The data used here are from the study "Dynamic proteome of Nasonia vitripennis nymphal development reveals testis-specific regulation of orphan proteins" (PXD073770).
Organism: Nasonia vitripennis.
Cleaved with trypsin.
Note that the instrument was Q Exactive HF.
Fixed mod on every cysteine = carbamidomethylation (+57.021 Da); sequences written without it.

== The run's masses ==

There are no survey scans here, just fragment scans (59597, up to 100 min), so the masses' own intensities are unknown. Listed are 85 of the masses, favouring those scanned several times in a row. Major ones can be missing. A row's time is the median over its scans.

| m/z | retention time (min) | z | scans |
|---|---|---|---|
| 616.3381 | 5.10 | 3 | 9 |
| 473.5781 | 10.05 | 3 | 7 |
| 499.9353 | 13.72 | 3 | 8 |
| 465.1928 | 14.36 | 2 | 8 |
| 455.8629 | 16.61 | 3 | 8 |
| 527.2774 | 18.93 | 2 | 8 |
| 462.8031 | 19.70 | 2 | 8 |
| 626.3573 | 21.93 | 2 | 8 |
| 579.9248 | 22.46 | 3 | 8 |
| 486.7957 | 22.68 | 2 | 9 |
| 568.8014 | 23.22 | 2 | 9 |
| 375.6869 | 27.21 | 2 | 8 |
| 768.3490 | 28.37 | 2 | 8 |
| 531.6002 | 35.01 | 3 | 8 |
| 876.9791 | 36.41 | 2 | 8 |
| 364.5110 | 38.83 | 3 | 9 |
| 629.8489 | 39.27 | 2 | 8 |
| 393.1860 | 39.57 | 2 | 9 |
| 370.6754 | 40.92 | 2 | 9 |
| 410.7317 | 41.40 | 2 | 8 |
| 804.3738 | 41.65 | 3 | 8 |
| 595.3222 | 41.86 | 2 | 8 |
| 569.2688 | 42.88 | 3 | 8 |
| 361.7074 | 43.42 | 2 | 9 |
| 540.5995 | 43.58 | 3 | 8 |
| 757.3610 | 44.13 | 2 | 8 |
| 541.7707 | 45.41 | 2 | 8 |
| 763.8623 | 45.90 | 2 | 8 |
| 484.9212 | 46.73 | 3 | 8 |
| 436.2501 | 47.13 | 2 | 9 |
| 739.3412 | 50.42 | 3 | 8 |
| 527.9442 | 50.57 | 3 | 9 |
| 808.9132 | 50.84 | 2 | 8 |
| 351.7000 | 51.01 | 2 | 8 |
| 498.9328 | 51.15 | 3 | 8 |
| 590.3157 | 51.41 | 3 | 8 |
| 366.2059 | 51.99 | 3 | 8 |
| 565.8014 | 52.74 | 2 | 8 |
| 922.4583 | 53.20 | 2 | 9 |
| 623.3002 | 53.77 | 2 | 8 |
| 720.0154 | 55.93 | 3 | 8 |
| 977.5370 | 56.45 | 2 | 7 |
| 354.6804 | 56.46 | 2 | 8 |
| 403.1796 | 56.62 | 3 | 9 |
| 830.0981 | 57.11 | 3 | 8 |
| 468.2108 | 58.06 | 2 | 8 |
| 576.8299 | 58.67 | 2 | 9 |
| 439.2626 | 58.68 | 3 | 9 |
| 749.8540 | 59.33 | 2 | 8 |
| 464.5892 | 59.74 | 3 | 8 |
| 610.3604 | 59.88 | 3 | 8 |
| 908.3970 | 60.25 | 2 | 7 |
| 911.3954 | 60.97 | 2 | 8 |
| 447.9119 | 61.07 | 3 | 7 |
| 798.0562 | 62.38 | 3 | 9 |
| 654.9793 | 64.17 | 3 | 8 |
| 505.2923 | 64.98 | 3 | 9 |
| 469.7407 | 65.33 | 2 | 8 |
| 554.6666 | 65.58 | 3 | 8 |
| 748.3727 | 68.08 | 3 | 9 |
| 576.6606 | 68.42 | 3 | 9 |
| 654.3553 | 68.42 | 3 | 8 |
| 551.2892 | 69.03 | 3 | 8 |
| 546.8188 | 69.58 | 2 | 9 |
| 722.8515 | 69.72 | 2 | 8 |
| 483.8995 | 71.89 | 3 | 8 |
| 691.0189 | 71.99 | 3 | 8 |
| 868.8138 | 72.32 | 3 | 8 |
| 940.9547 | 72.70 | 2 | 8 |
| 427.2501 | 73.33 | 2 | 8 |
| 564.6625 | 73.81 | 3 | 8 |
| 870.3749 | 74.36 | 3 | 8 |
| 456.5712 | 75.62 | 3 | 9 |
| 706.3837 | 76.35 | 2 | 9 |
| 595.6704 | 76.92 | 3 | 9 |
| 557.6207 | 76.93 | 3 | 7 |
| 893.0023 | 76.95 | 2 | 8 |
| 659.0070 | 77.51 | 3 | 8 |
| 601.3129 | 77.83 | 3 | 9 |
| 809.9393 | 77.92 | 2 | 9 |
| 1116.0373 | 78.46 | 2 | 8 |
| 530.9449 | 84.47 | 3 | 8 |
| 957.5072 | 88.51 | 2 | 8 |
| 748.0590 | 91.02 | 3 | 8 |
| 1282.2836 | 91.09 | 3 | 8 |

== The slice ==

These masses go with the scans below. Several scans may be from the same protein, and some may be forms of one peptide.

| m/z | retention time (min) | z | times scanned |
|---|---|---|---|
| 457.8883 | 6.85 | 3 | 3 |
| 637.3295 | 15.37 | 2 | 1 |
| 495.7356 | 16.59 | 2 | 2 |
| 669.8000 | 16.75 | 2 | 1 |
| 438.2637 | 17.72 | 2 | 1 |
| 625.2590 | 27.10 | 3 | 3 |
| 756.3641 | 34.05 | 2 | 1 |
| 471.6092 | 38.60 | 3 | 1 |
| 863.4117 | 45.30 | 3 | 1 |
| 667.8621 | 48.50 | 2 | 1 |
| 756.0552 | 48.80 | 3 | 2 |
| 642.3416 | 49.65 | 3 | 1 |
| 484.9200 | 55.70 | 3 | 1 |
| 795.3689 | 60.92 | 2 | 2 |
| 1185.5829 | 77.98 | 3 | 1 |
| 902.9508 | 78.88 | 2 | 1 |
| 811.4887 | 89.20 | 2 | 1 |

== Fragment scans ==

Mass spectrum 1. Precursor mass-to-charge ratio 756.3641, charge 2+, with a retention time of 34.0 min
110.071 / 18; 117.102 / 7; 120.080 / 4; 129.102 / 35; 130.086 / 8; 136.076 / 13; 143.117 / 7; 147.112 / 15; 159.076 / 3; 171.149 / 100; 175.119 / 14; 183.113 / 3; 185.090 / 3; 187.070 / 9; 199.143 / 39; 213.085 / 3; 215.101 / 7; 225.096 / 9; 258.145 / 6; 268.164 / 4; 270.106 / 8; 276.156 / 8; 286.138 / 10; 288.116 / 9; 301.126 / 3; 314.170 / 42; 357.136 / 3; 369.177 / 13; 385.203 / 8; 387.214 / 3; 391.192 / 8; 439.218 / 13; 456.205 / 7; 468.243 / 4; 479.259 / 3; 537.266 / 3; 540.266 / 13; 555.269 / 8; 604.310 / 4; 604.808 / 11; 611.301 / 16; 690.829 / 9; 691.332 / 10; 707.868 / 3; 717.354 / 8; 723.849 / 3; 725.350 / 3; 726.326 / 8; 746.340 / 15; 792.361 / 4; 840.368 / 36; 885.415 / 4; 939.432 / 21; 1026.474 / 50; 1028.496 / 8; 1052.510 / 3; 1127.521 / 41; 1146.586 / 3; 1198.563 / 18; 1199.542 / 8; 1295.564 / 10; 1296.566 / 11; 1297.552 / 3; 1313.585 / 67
Assignment: VVDATSVNDATYEK
How sure: 99%
From: Putative hydroxypyruvate isomerase (100117959, A0A7M7G975)
Fragment matches:
- 129.102: y1-18
- 130.086: y1-17
- 136.076: immonium Y
- 147.112: y1
- 159.076: internal DA-28
- 171.149: a2
- 187.070: internal DA
- 199.143: b2
- 215.101: internal VD
- 258.145: y2-18
- 270.106: internal DAT-18
- 276.156: y2
- 286.138: internal VDA
- 288.116: internal DAT
- 314.170: b3
- 385.203: b4
- 439.218: y3
- 468.243: b5-18
- 540.266: y4
- 555.269: b6-18
- 611.301: y5
- 726.326: y6
- 840.368: y7
- 939.432: y8
- 1026.474: y9
- 1127.521: y10
- 1198.563: y11
- 1295.564: y12-18
- 1296.566: y12-17
- 1313.585: y12

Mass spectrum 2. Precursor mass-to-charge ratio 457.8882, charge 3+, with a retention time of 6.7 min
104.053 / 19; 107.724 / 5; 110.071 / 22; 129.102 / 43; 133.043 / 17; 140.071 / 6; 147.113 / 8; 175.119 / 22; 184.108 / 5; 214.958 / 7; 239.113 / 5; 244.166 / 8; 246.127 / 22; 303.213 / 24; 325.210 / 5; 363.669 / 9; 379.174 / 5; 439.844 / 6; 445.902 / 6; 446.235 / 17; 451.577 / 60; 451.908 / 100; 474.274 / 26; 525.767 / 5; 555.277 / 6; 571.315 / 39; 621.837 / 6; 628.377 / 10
Assignment: unidentified

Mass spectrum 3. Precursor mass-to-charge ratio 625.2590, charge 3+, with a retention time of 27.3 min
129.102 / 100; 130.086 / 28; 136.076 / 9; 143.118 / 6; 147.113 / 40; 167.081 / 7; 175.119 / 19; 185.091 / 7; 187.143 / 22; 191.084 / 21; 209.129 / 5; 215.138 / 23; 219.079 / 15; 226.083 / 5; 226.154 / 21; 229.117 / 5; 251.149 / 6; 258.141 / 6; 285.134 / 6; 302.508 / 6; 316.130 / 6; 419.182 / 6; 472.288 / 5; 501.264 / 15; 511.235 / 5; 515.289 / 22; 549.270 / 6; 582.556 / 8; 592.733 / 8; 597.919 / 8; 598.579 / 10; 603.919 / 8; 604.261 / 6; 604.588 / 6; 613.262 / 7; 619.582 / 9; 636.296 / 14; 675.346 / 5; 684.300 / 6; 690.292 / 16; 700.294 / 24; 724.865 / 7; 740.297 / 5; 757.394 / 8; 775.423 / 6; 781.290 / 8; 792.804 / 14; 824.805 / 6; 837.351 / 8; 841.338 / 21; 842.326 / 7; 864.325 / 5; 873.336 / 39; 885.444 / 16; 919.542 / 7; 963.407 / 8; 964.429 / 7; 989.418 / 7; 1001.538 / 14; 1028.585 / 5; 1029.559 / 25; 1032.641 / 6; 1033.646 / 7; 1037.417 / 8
Assignment: not identified

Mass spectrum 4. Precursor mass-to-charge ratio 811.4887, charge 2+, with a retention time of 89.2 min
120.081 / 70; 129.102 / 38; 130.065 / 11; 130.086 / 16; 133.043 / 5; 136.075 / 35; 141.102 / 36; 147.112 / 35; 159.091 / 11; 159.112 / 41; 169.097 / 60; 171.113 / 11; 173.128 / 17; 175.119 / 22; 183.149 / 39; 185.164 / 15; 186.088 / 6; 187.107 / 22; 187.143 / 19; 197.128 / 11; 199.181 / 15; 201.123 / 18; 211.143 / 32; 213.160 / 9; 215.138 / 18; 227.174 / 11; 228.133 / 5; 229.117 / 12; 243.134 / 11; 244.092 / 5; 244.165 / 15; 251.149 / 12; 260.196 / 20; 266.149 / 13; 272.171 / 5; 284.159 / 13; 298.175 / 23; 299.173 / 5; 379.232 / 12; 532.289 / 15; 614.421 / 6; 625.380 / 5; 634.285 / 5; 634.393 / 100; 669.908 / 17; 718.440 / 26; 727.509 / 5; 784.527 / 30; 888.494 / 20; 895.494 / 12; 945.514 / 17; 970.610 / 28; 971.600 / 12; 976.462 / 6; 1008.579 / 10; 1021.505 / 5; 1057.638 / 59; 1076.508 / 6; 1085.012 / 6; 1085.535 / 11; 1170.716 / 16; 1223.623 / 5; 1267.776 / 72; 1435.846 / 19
Assignment: SVPAPLSWGLQLIIK
How sure: 99%
From: Retinol dehydrogenase 14 (100123849, A0A7M7TDV8)
Fragment matches:
- 129.102: y1-18
- 130.086: y1-17
- 147.112: y1
- 159.091: immonium W
- 159.112: a2
- 169.097: b2-18
- 171.113: internal GL
- 173.128: internal LS-28
- 183.149: internal PL-28
- 187.107: b2
- 197.128: internal VP
- 199.181: internal LI-28
- 201.123: internal LS
- 211.143: internal PL
- 227.174: internal LI
- 260.196: y2
- 266.149: b3-18
- 284.159: b3
- 298.175: internal PLS
- 299.173: internal GLQ
- 379.232: internal PAPL
- 614.421: y5
- 625.380: y11-18^2+
- 634.393: y11^2+
- 669.908: y12^2+
- 718.440: y13^2+
- 727.509: y6
- 784.527: y7
- 970.610: y8
- 1057.638: y9
- 1170.716: y10
- 1267.776: y11
- 1435.846: y13

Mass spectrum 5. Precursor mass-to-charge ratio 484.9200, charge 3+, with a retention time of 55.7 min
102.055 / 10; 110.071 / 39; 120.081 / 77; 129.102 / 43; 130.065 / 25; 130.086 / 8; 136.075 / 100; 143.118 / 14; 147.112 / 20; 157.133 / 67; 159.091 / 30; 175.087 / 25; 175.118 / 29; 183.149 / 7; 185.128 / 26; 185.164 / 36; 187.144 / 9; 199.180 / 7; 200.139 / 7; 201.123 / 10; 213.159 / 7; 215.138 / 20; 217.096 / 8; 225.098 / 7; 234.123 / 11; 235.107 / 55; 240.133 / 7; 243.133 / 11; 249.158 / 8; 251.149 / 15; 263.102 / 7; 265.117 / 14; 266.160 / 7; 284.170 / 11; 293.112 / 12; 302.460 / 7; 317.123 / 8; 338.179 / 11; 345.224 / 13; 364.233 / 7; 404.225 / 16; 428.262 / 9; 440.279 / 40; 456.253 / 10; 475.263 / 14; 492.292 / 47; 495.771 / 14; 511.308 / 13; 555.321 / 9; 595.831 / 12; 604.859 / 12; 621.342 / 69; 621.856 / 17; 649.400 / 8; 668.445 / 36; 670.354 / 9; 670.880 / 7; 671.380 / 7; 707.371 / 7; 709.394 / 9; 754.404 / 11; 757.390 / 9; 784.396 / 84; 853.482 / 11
Assignment: DFSLHVIEEVHK
How sure: 99%
From: Inorganic pyrophosphatase (100120530, A0A7M7Q2M4)
Fragment matches:
- 102.055: immonium E
- 110.071: immonium H
- 120.081: immonium F
- 129.102: y1-18
- 130.086: y1-17
- 147.112: y1
- 235.107: a2
- 263.102: b2
- 266.160: y2-18
- 284.170: y2
- 338.179: internal SLH
- 495.771: y8^2+
- 595.831: y10^2+
- 754.404: y6
- 853.482: y7

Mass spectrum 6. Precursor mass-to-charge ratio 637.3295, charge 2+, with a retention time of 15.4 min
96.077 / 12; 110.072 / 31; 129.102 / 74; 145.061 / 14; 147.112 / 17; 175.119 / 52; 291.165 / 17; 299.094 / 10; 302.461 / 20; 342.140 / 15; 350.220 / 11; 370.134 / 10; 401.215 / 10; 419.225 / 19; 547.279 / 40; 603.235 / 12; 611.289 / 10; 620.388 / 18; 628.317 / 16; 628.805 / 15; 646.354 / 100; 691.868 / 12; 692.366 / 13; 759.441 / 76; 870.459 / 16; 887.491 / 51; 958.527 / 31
Assignment: GSGNAQIVQQGSK
How sure: 99%
From: PWWP domain-containing protein (A0A7M7Q6D9)
Fragment matches:
- 129.102: y1-18
- 145.061: b2
- 147.112: y1
- 291.165: y3
- 299.094: b4-17
- 370.134: b5-17
- 401.215: y4-18
- 419.225: y4
- 547.279: y5
- 611.289: b7-17
- 628.317: b7
- 628.805: parent-17^2+
- 646.354: y6
- 759.441: y7
- 870.459: y8-17
- 887.491: y8
- 958.527: y9

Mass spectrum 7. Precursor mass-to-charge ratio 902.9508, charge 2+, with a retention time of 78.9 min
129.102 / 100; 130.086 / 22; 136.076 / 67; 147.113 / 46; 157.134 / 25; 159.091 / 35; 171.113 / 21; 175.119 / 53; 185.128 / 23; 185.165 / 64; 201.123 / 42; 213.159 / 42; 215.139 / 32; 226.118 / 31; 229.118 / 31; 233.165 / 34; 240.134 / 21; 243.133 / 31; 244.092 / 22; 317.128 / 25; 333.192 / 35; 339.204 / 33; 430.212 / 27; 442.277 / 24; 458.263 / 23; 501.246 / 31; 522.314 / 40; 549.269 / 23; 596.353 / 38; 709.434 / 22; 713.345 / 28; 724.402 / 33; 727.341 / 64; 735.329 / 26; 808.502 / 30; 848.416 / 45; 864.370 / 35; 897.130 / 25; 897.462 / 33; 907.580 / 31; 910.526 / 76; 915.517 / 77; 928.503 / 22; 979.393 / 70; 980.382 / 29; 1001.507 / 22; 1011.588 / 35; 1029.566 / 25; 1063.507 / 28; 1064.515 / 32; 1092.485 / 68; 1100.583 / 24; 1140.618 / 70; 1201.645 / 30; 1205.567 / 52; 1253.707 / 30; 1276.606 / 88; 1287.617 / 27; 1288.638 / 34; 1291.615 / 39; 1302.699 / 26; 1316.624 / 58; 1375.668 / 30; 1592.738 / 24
Assignment: VLGCVALIDEGETDWK
How sure: 90%
From: Inorganic pyrophosphatase (100120530, A0A7M7Q2M4)
Fragment matches:
- 129.102: y1-18
- 130.086: y1-17
- 147.113: y1
- 159.091: immonium W
- 185.165: a2
- 213.159: b2
- 317.128: internal GCV
- 333.192: y2
- 430.212: b4
- 549.269: y4
- 735.329: y6
- 864.370: y7
- 979.393: y8
- 1092.485: y9
- 1205.567: y10
- 1276.606: y11
- 1375.668: y12
- 1592.738: y14

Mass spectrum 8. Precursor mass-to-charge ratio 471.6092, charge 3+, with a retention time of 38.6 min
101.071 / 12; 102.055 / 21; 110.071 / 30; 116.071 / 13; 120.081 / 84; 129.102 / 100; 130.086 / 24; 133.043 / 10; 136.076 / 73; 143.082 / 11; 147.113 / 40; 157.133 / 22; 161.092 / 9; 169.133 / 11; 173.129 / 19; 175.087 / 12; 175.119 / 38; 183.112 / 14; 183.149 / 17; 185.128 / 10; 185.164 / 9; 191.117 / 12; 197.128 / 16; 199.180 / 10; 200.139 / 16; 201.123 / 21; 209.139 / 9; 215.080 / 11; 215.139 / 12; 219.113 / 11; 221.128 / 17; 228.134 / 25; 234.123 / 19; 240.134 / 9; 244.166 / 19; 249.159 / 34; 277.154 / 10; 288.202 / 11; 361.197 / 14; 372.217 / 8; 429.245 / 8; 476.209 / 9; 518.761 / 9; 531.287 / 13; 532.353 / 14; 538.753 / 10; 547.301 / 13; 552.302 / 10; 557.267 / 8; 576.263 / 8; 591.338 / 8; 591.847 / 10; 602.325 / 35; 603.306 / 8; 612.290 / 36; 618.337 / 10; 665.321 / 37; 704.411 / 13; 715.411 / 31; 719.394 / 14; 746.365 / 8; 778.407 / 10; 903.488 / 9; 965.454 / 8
Assignment: VPLSIADNAGSIKK
How sure: 90%
From: PWWP domain-containing protein (A0A7M7Q6D9)
Fragment matches:
- 129.102: y1-18
- 130.086: y1-17
- 147.113: y1
- 169.133: a2
- 197.128: b2
- 532.353: y5
- 552.302: y11^2+
- 903.488: y9
Probably co-isolated: GAVLANELR, 2+, precursor 471.77. Ions: y1 175.119, b3 228.134, y2 288.202, y4 531.287, y5 602.325, y6 715.411

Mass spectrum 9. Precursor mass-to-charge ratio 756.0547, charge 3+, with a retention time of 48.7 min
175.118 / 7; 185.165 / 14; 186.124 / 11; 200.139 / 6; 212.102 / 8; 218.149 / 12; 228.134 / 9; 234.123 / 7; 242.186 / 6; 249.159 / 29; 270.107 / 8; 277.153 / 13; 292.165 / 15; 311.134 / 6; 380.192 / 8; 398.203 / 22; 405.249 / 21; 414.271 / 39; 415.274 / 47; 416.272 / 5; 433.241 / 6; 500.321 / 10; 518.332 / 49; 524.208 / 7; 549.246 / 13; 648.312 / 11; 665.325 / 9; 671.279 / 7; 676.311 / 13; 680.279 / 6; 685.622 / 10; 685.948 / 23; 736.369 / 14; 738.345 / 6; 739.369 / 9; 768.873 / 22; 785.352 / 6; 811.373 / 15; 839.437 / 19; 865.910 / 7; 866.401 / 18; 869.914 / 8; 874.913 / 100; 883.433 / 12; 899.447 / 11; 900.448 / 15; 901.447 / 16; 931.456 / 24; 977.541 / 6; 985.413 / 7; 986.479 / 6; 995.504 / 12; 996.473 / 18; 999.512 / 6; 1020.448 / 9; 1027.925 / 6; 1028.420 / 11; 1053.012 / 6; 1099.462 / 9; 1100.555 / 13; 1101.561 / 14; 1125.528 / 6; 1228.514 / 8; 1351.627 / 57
Assignment: IYKIPDGKPENQFAFNGEAK
How sure: 99%
From: Inorganic pyrophosphatase (100120530, A0A7M7Q2M4)
Fragment matches:
- 186.124: internal GK
- 200.139: y2-18
- 218.149: y2
- 242.186: internal KI
- 249.159: a2
- 270.107: internal PDG
- 277.153: b2
- 292.165: internal YK
- 398.203: internal PDGK
- 405.249: b3
- 500.321: b4-18
- 518.332: b4
- 665.325: y6
- 676.311: y12^2+
- 736.369: y7
- 768.873: y14^2+
- 865.910: y16-18^2+
- 866.401: y8-17
- 874.913: y16^2+
- 883.433: y8
- 931.456: y17^2+
- 995.504: y18^2+
- 1125.528: y10
- 1351.627: y12

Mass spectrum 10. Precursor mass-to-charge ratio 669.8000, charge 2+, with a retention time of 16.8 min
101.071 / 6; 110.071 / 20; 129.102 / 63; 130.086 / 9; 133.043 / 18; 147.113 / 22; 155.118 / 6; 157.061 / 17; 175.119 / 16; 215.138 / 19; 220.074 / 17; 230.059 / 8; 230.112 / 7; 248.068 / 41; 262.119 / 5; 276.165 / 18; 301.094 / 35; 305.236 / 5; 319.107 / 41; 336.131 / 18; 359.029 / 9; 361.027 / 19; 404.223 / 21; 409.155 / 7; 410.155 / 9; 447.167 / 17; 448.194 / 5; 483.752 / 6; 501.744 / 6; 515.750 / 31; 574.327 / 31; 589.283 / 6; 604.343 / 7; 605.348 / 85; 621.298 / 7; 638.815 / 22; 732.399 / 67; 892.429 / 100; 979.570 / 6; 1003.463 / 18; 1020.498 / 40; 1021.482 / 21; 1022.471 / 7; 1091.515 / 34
Assignment: CSAQCGTGIQTR
How sure: 99%
From: Papilin (A0A7M7QCG3)
Fragment matches:
- 101.071: immonium Q
- 133.043: a1
- 175.119: y1
- 220.074: a2
- 230.059: b2-18
- 230.112: internal QT
- 248.068: b2
- 276.165: y2
- 301.094: b3-18
- 319.107: b3
- 404.223: y3
- 447.167: b4
- 501.744: y9-18^2+
- 574.327: y5
- 732.399: y7
- 892.429: y8
- 1003.463: y9-17
- 1020.498: y9
- 1091.515: y10

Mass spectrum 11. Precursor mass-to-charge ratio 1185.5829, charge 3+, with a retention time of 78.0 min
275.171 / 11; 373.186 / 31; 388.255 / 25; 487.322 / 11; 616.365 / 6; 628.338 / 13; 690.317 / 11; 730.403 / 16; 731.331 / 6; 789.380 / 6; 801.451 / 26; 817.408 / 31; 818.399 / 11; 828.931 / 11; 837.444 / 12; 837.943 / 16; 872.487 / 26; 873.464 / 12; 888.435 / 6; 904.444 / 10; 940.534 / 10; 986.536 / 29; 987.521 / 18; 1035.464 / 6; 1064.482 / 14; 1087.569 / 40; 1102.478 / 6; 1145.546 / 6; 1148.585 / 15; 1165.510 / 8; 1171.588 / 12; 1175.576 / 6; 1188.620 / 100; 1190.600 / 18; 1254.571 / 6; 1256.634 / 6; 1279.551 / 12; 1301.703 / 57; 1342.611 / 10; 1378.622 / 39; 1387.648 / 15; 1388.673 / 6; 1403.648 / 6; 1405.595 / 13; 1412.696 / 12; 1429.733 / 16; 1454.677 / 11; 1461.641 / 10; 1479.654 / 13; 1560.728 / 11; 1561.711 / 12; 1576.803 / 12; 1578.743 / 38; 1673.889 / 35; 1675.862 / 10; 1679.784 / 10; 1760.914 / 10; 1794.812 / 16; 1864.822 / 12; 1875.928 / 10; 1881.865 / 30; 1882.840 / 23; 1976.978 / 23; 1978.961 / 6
Assignment: KETSSGNISCTNVTVTDSPFQITTNAANEVLQK
How sure: 99%
From: Inorganic pyrophosphatase (100120530, A0A7M7Q2M4)
Fragment matches:
- 275.171: y2
- 373.186: internal PFQ
- 388.255: y3
- 487.322: y4
- 616.365: y5
- 730.403: y6
- 731.331: b14-18^2+
- 801.451: y7
- 817.408: b8
- 828.931: y15-17^2+
- 837.444: y15^2+
- 837.943: y15^2+ M+1
- 872.487: y8
- 904.444: b9
- 986.536: y9
- 1064.482: b10
- 1087.569: y10
- 1165.510: b11
- 1171.588: y11-17
- 1188.620: y11
- 1279.551: b12
- 1301.703: y12
- 1378.622: b13
- 1461.641: b14-18
- 1479.654: b14
- 1560.728: b15-18
- 1561.711: b15-17
- 1576.803: y14
- 1578.743: b15
- 1673.889: y15
- 1679.784: b16
- 1760.914: y16
- 1794.812: b17
- 1864.822: b18-17
- 1875.928: y17
- 1881.865: b18
- 1976.978: y18

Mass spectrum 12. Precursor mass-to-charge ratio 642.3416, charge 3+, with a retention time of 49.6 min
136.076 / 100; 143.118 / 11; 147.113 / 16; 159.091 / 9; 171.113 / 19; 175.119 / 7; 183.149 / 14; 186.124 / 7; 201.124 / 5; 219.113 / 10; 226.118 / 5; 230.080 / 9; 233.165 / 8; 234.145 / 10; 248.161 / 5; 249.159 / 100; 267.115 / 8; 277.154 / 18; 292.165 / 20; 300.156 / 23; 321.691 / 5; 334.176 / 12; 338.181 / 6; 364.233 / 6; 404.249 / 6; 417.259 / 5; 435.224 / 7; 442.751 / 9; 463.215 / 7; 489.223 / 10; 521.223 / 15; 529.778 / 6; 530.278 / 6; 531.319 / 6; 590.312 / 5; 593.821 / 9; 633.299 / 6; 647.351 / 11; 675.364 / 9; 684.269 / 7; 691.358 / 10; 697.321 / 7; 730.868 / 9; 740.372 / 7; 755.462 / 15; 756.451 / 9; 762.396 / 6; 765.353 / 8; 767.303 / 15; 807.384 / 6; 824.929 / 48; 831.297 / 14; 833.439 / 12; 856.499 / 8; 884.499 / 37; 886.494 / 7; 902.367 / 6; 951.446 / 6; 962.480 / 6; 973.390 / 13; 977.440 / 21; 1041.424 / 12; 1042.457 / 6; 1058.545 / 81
Assignment: YIGLEYKPQAATGEGLSK
How sure: 99%
From: Putative hydroxypyruvate isomerase (100117959, A0A7M7G975)
Fragment matches:
- 136.076: immonium Y
- 143.118: internal IG-28
- 147.113: y1
- 171.113: internal IG
- 201.124: internal LS
- 226.118: internal PQ
- 234.145: y2
- 249.159: a2
- 277.154: b2
- 292.165: internal YK
- 300.156: internal GLE
- 334.176: b3
- 404.249: y4
- 463.215: internal GLEY
- 529.778: y11^2+
- 530.278: y11^2+ M+1
- 590.312: y6
- 593.821: y12^2+
- 691.358: y7
- 730.868: y14-18^2+
- 762.396: y8
- 824.929: y16^2+
- 833.439: y9
- 1058.545: y11

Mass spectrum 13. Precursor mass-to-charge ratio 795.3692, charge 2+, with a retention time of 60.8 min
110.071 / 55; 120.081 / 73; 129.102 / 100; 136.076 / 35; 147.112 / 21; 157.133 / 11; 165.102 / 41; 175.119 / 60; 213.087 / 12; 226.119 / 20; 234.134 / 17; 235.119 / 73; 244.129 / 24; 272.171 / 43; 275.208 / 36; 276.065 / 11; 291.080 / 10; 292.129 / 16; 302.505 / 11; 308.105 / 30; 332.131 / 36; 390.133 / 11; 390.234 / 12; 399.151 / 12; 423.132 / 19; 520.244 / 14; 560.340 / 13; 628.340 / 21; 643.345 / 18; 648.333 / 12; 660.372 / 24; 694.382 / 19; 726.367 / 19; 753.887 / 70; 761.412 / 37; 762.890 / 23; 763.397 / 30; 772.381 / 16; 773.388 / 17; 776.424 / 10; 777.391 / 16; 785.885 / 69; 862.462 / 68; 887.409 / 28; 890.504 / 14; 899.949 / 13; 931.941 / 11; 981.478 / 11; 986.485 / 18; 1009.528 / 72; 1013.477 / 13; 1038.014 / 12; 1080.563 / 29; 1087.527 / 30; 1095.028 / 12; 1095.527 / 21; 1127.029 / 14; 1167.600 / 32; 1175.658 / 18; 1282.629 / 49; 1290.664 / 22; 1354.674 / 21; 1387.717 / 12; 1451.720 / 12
Assignment: FCDSAFTTSGELVR
How sure: 99%
From: C2H2-type domain-containing protein (A0A7M7H6S9)
Fragment matches:
- 120.081: immonium F
- 175.119: y1
- 308.105: b2
- 423.132: b3
- 643.345: y6-17
- 660.372: y6
- 761.412: y7
- 862.462: y8
- 1009.528: y9
- 1080.563: y10
- 1167.600: y11
- 1282.629: y12
Probably co-isolated: EMELTVDEPIEER, 2+, precursor 795.37. Ions: b3 390.133, y6 772.381, y7 887.409, y9 1087.527

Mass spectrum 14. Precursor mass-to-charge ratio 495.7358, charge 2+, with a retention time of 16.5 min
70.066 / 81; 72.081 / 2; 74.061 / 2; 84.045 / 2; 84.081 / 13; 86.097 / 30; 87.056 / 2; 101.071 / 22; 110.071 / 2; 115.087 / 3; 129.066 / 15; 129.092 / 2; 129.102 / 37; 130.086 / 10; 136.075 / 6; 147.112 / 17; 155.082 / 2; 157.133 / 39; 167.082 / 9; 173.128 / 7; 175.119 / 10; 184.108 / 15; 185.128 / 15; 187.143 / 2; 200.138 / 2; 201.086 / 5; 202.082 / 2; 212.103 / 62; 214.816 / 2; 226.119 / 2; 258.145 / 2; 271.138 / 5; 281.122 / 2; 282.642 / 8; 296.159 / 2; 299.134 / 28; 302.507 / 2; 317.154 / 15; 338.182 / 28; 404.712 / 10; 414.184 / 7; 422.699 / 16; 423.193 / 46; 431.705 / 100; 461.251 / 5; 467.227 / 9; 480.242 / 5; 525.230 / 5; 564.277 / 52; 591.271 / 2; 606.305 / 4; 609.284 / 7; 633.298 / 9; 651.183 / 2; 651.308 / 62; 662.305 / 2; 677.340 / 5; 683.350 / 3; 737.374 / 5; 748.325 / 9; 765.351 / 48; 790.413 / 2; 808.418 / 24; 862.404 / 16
Assignment: GAPNSPEYR
How sure: 99%
From: Inorganic pyrophosphatase (100120530, A0A7M7Q2M4)
Fragment matches:
- 70.066: immonium P
- 84.045: immonium E-18
- 87.056: immonium N
- 101.071: a2
- 129.066: b2
- 136.075: immonium Y
- 175.119: y1
- 184.108: internal PN-28
- 202.082: internal NS
- 212.103: internal PN
- 226.119: b3
- 281.122: internal PNS-18
- 282.642: y4^2+
- 299.134: internal PNS
- 317.154: y5-18^2+
- 338.182: y2
- 422.699: y7-18^2+
- 423.193: y7-17^2+
- 431.705: y7^2+
- 467.227: y3
- 525.230: internal PNSPE
- 564.277: y4
- 633.298: y5-18
- 651.308: y5
- 748.325: y6-17
- 765.351: y6
- 862.404: y7

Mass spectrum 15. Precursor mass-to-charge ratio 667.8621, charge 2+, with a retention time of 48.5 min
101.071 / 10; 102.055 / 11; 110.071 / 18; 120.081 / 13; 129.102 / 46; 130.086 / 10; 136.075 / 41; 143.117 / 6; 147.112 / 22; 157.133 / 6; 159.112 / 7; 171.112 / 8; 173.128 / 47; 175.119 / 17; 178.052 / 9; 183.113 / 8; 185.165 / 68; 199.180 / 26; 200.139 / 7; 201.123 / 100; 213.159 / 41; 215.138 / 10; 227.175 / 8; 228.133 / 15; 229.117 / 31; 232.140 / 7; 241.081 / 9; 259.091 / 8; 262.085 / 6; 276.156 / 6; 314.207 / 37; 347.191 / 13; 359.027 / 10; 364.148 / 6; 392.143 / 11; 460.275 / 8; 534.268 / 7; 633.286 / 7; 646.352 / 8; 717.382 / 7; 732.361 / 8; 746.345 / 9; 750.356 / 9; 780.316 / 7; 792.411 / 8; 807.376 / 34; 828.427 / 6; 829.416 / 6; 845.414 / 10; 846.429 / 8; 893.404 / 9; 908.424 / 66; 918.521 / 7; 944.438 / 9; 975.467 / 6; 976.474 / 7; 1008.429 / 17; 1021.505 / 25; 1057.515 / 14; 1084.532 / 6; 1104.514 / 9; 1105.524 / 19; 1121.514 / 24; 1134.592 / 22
Assignment: TVLITGCTSGIGR
How sure: 90%
From: Retinol dehydrogenase 14 (100123849, A0A7M7TDV8)
Fragment matches:
- 173.128: a2
- 175.119: y1
- 183.113: b2-18
- 201.123: b2
- 228.133: internal GIG
- 232.140: y2
- 314.207: b3
- 750.356: y7
- 807.376: y8
- 828.427: b8-18
- 846.429: b8
- 908.424: y9
- 1021.505: y10
- 1134.592: y11
Probably co-isolated: VILDLM(+15.99)NNEEK, 2+, precursor 667.34. Ions: y1 147.112, b2 213.159, y2 276.156, y5 633.286, y6 780.316, y7 893.404, y8 1008.429, y9 1121.514

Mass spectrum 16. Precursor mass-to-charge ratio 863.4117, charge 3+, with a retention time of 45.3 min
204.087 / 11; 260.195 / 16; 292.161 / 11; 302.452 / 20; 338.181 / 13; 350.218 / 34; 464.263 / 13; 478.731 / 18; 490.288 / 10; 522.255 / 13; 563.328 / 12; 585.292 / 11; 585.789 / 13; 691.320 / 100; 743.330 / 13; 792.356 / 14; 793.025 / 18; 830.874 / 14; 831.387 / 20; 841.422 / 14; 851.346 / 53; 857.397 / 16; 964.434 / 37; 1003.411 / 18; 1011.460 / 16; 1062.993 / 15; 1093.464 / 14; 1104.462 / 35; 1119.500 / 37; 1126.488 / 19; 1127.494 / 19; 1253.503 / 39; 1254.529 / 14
Assignment: LVHNVGDKPVFQCELCPTTCGR with an M+1 precursor
How sure: 90%
From: C2H2-type domain-containing protein (A0A7M7H6S9)
Fragment matches:
- 350.218: b3
- 464.263: b4
- 563.328: b5
- 691.320: y6
- 792.356: y20^3+
- 851.346: y7
- 857.397: parent-17^3+
- 964.434: y8
- 1093.464: y9
- 1119.500: y19^2+
- 1253.503: y10

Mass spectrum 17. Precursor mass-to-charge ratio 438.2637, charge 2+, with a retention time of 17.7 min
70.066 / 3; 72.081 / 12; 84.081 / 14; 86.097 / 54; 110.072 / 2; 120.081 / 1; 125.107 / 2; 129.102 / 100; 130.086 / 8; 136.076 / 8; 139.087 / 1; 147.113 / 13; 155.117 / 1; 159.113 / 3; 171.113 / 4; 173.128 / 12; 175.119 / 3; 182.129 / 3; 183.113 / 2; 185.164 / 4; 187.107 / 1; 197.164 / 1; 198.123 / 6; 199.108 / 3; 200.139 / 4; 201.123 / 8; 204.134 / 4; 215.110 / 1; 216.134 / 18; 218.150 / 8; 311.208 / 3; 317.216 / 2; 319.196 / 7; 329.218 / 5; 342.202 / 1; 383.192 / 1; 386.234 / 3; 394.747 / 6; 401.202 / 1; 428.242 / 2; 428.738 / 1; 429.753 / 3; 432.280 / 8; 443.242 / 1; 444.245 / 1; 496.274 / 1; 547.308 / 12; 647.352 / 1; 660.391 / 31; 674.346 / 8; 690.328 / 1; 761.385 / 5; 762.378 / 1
Assignment: SKLDITAK
How sure: 90%
Fragment matches:
- 84.081: immonium K-17
- 86.097: immonium L/I
- 129.102: y1-18
- 130.086: y1-17
- 147.113: y1
- 198.123: b2-18
- 199.108: b2-17
- 200.139: y2-18
- 201.123: y2-17
- 216.134: b2
- 218.150: y2
- 311.208: b3-18
- 319.196: y3
- 329.218: b3
- 342.202: internal LDI
- 386.234: y7-17^2+
- 394.747: y7^2+
- 401.202: internal DITA
- 429.753: parent-17^2+
- 432.280: y4
- 444.245: b4
- 547.308: y5
- 660.391: y6

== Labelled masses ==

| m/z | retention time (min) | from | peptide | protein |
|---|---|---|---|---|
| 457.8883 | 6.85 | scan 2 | unknown | - |
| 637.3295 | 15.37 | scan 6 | GSGNAQIVQQGSK | PWWP domain-containing protein (A0A7M7Q6D9) |
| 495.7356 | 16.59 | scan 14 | GAPNSPEYR | Inorganic pyrophosphatase (A0A7M7Q2M4) |
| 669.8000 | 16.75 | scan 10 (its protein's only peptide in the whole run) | CSAQCGTGIQTR | Papilin (A0A7M7QCG3) (rests on one peptide) |
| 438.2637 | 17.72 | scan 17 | SKLDITAK | - |
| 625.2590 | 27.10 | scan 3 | unknown | - |
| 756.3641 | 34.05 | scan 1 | VVDATSVNDATYEK | Putative hydroxypyruvate isomerase (A0A7M7G975) |
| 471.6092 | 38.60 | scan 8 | VPLSIADNAGSIKK | PWWP domain-containing protein (A0A7M7Q6D9) |
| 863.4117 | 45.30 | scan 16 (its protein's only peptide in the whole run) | LVHNVGDKPVFQCELCPTTCGR with an M+1 precursor | C2H2-type domain-containing protein (A0A7M7H6S9) (rests on one peptide) |
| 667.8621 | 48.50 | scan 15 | TVLITGCTSGIGR | Retinol dehydrogenase 14 (A0A7M7TDV8) |
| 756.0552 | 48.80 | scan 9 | IYKIPDGKPENQFAFNGEAK | Inorganic pyrophosphatase (A0A7M7Q2M4) |
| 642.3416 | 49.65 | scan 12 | YIGLEYKPQAATGEGLSK | Putative hydroxypyruvate isomerase (A0A7M7G975) |
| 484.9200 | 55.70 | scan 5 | DFSLHVIEEVHK | Inorganic pyrophosphatase (A0A7M7Q2M4) |
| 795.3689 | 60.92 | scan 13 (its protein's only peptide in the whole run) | FCDSAFTTSGELVR | C2H2-type domain-containing protein (A0A7M7H6S9) (rests on one peptide) |
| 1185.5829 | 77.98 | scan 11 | KETSSGNISCTNVTVTDSPFQITTNAANEVLQK | Inorganic pyrophosphatase (A0A7M7Q2M4) |
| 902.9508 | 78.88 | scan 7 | VLGCVALIDEGETDWK | Inorganic pyrophosphatase (A0A7M7Q2M4) |
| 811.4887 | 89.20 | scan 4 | SVPAPLSWGLQLIIK | Retinol dehydrogenase 14 (A0A7M7TDV8) |

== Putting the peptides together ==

- Scans 1 and 12: 2 peptides of Putative hydroxypyruvate isomerase (100117959, A0A7M7G975). These scans cover residues 112-125 and 238-255 of its 264 residues.
- Scans 4 and 15: 2 peptides of Retinol dehydrogenase 14 (100123849, A0A7M7TDV8). These scans cover residues 67-79 and 266-280 of its 348 residues.
- Scans 5, 7, 9, 11 and 14: 5 peptides of Inorganic pyrophosphatase (100120530, A0A7M7Q2M4). These scans cover residues 63-71, 194-209, 246-265, 268-279 and 287-319 of its 347 residues.
- Scans 6 and 8: 2 peptides of PWWP domain-containing protein (A0A7M7Q6D9). These scans cover residues 1373-1385 and 2012-2025 of its 2773 residues.
- Scans 13 and 16: 2 peptides of C2H2-type domain-containing protein (A0A7M7H6S9). These scans cover residues 279-292 and 380-401 of its 709 residues.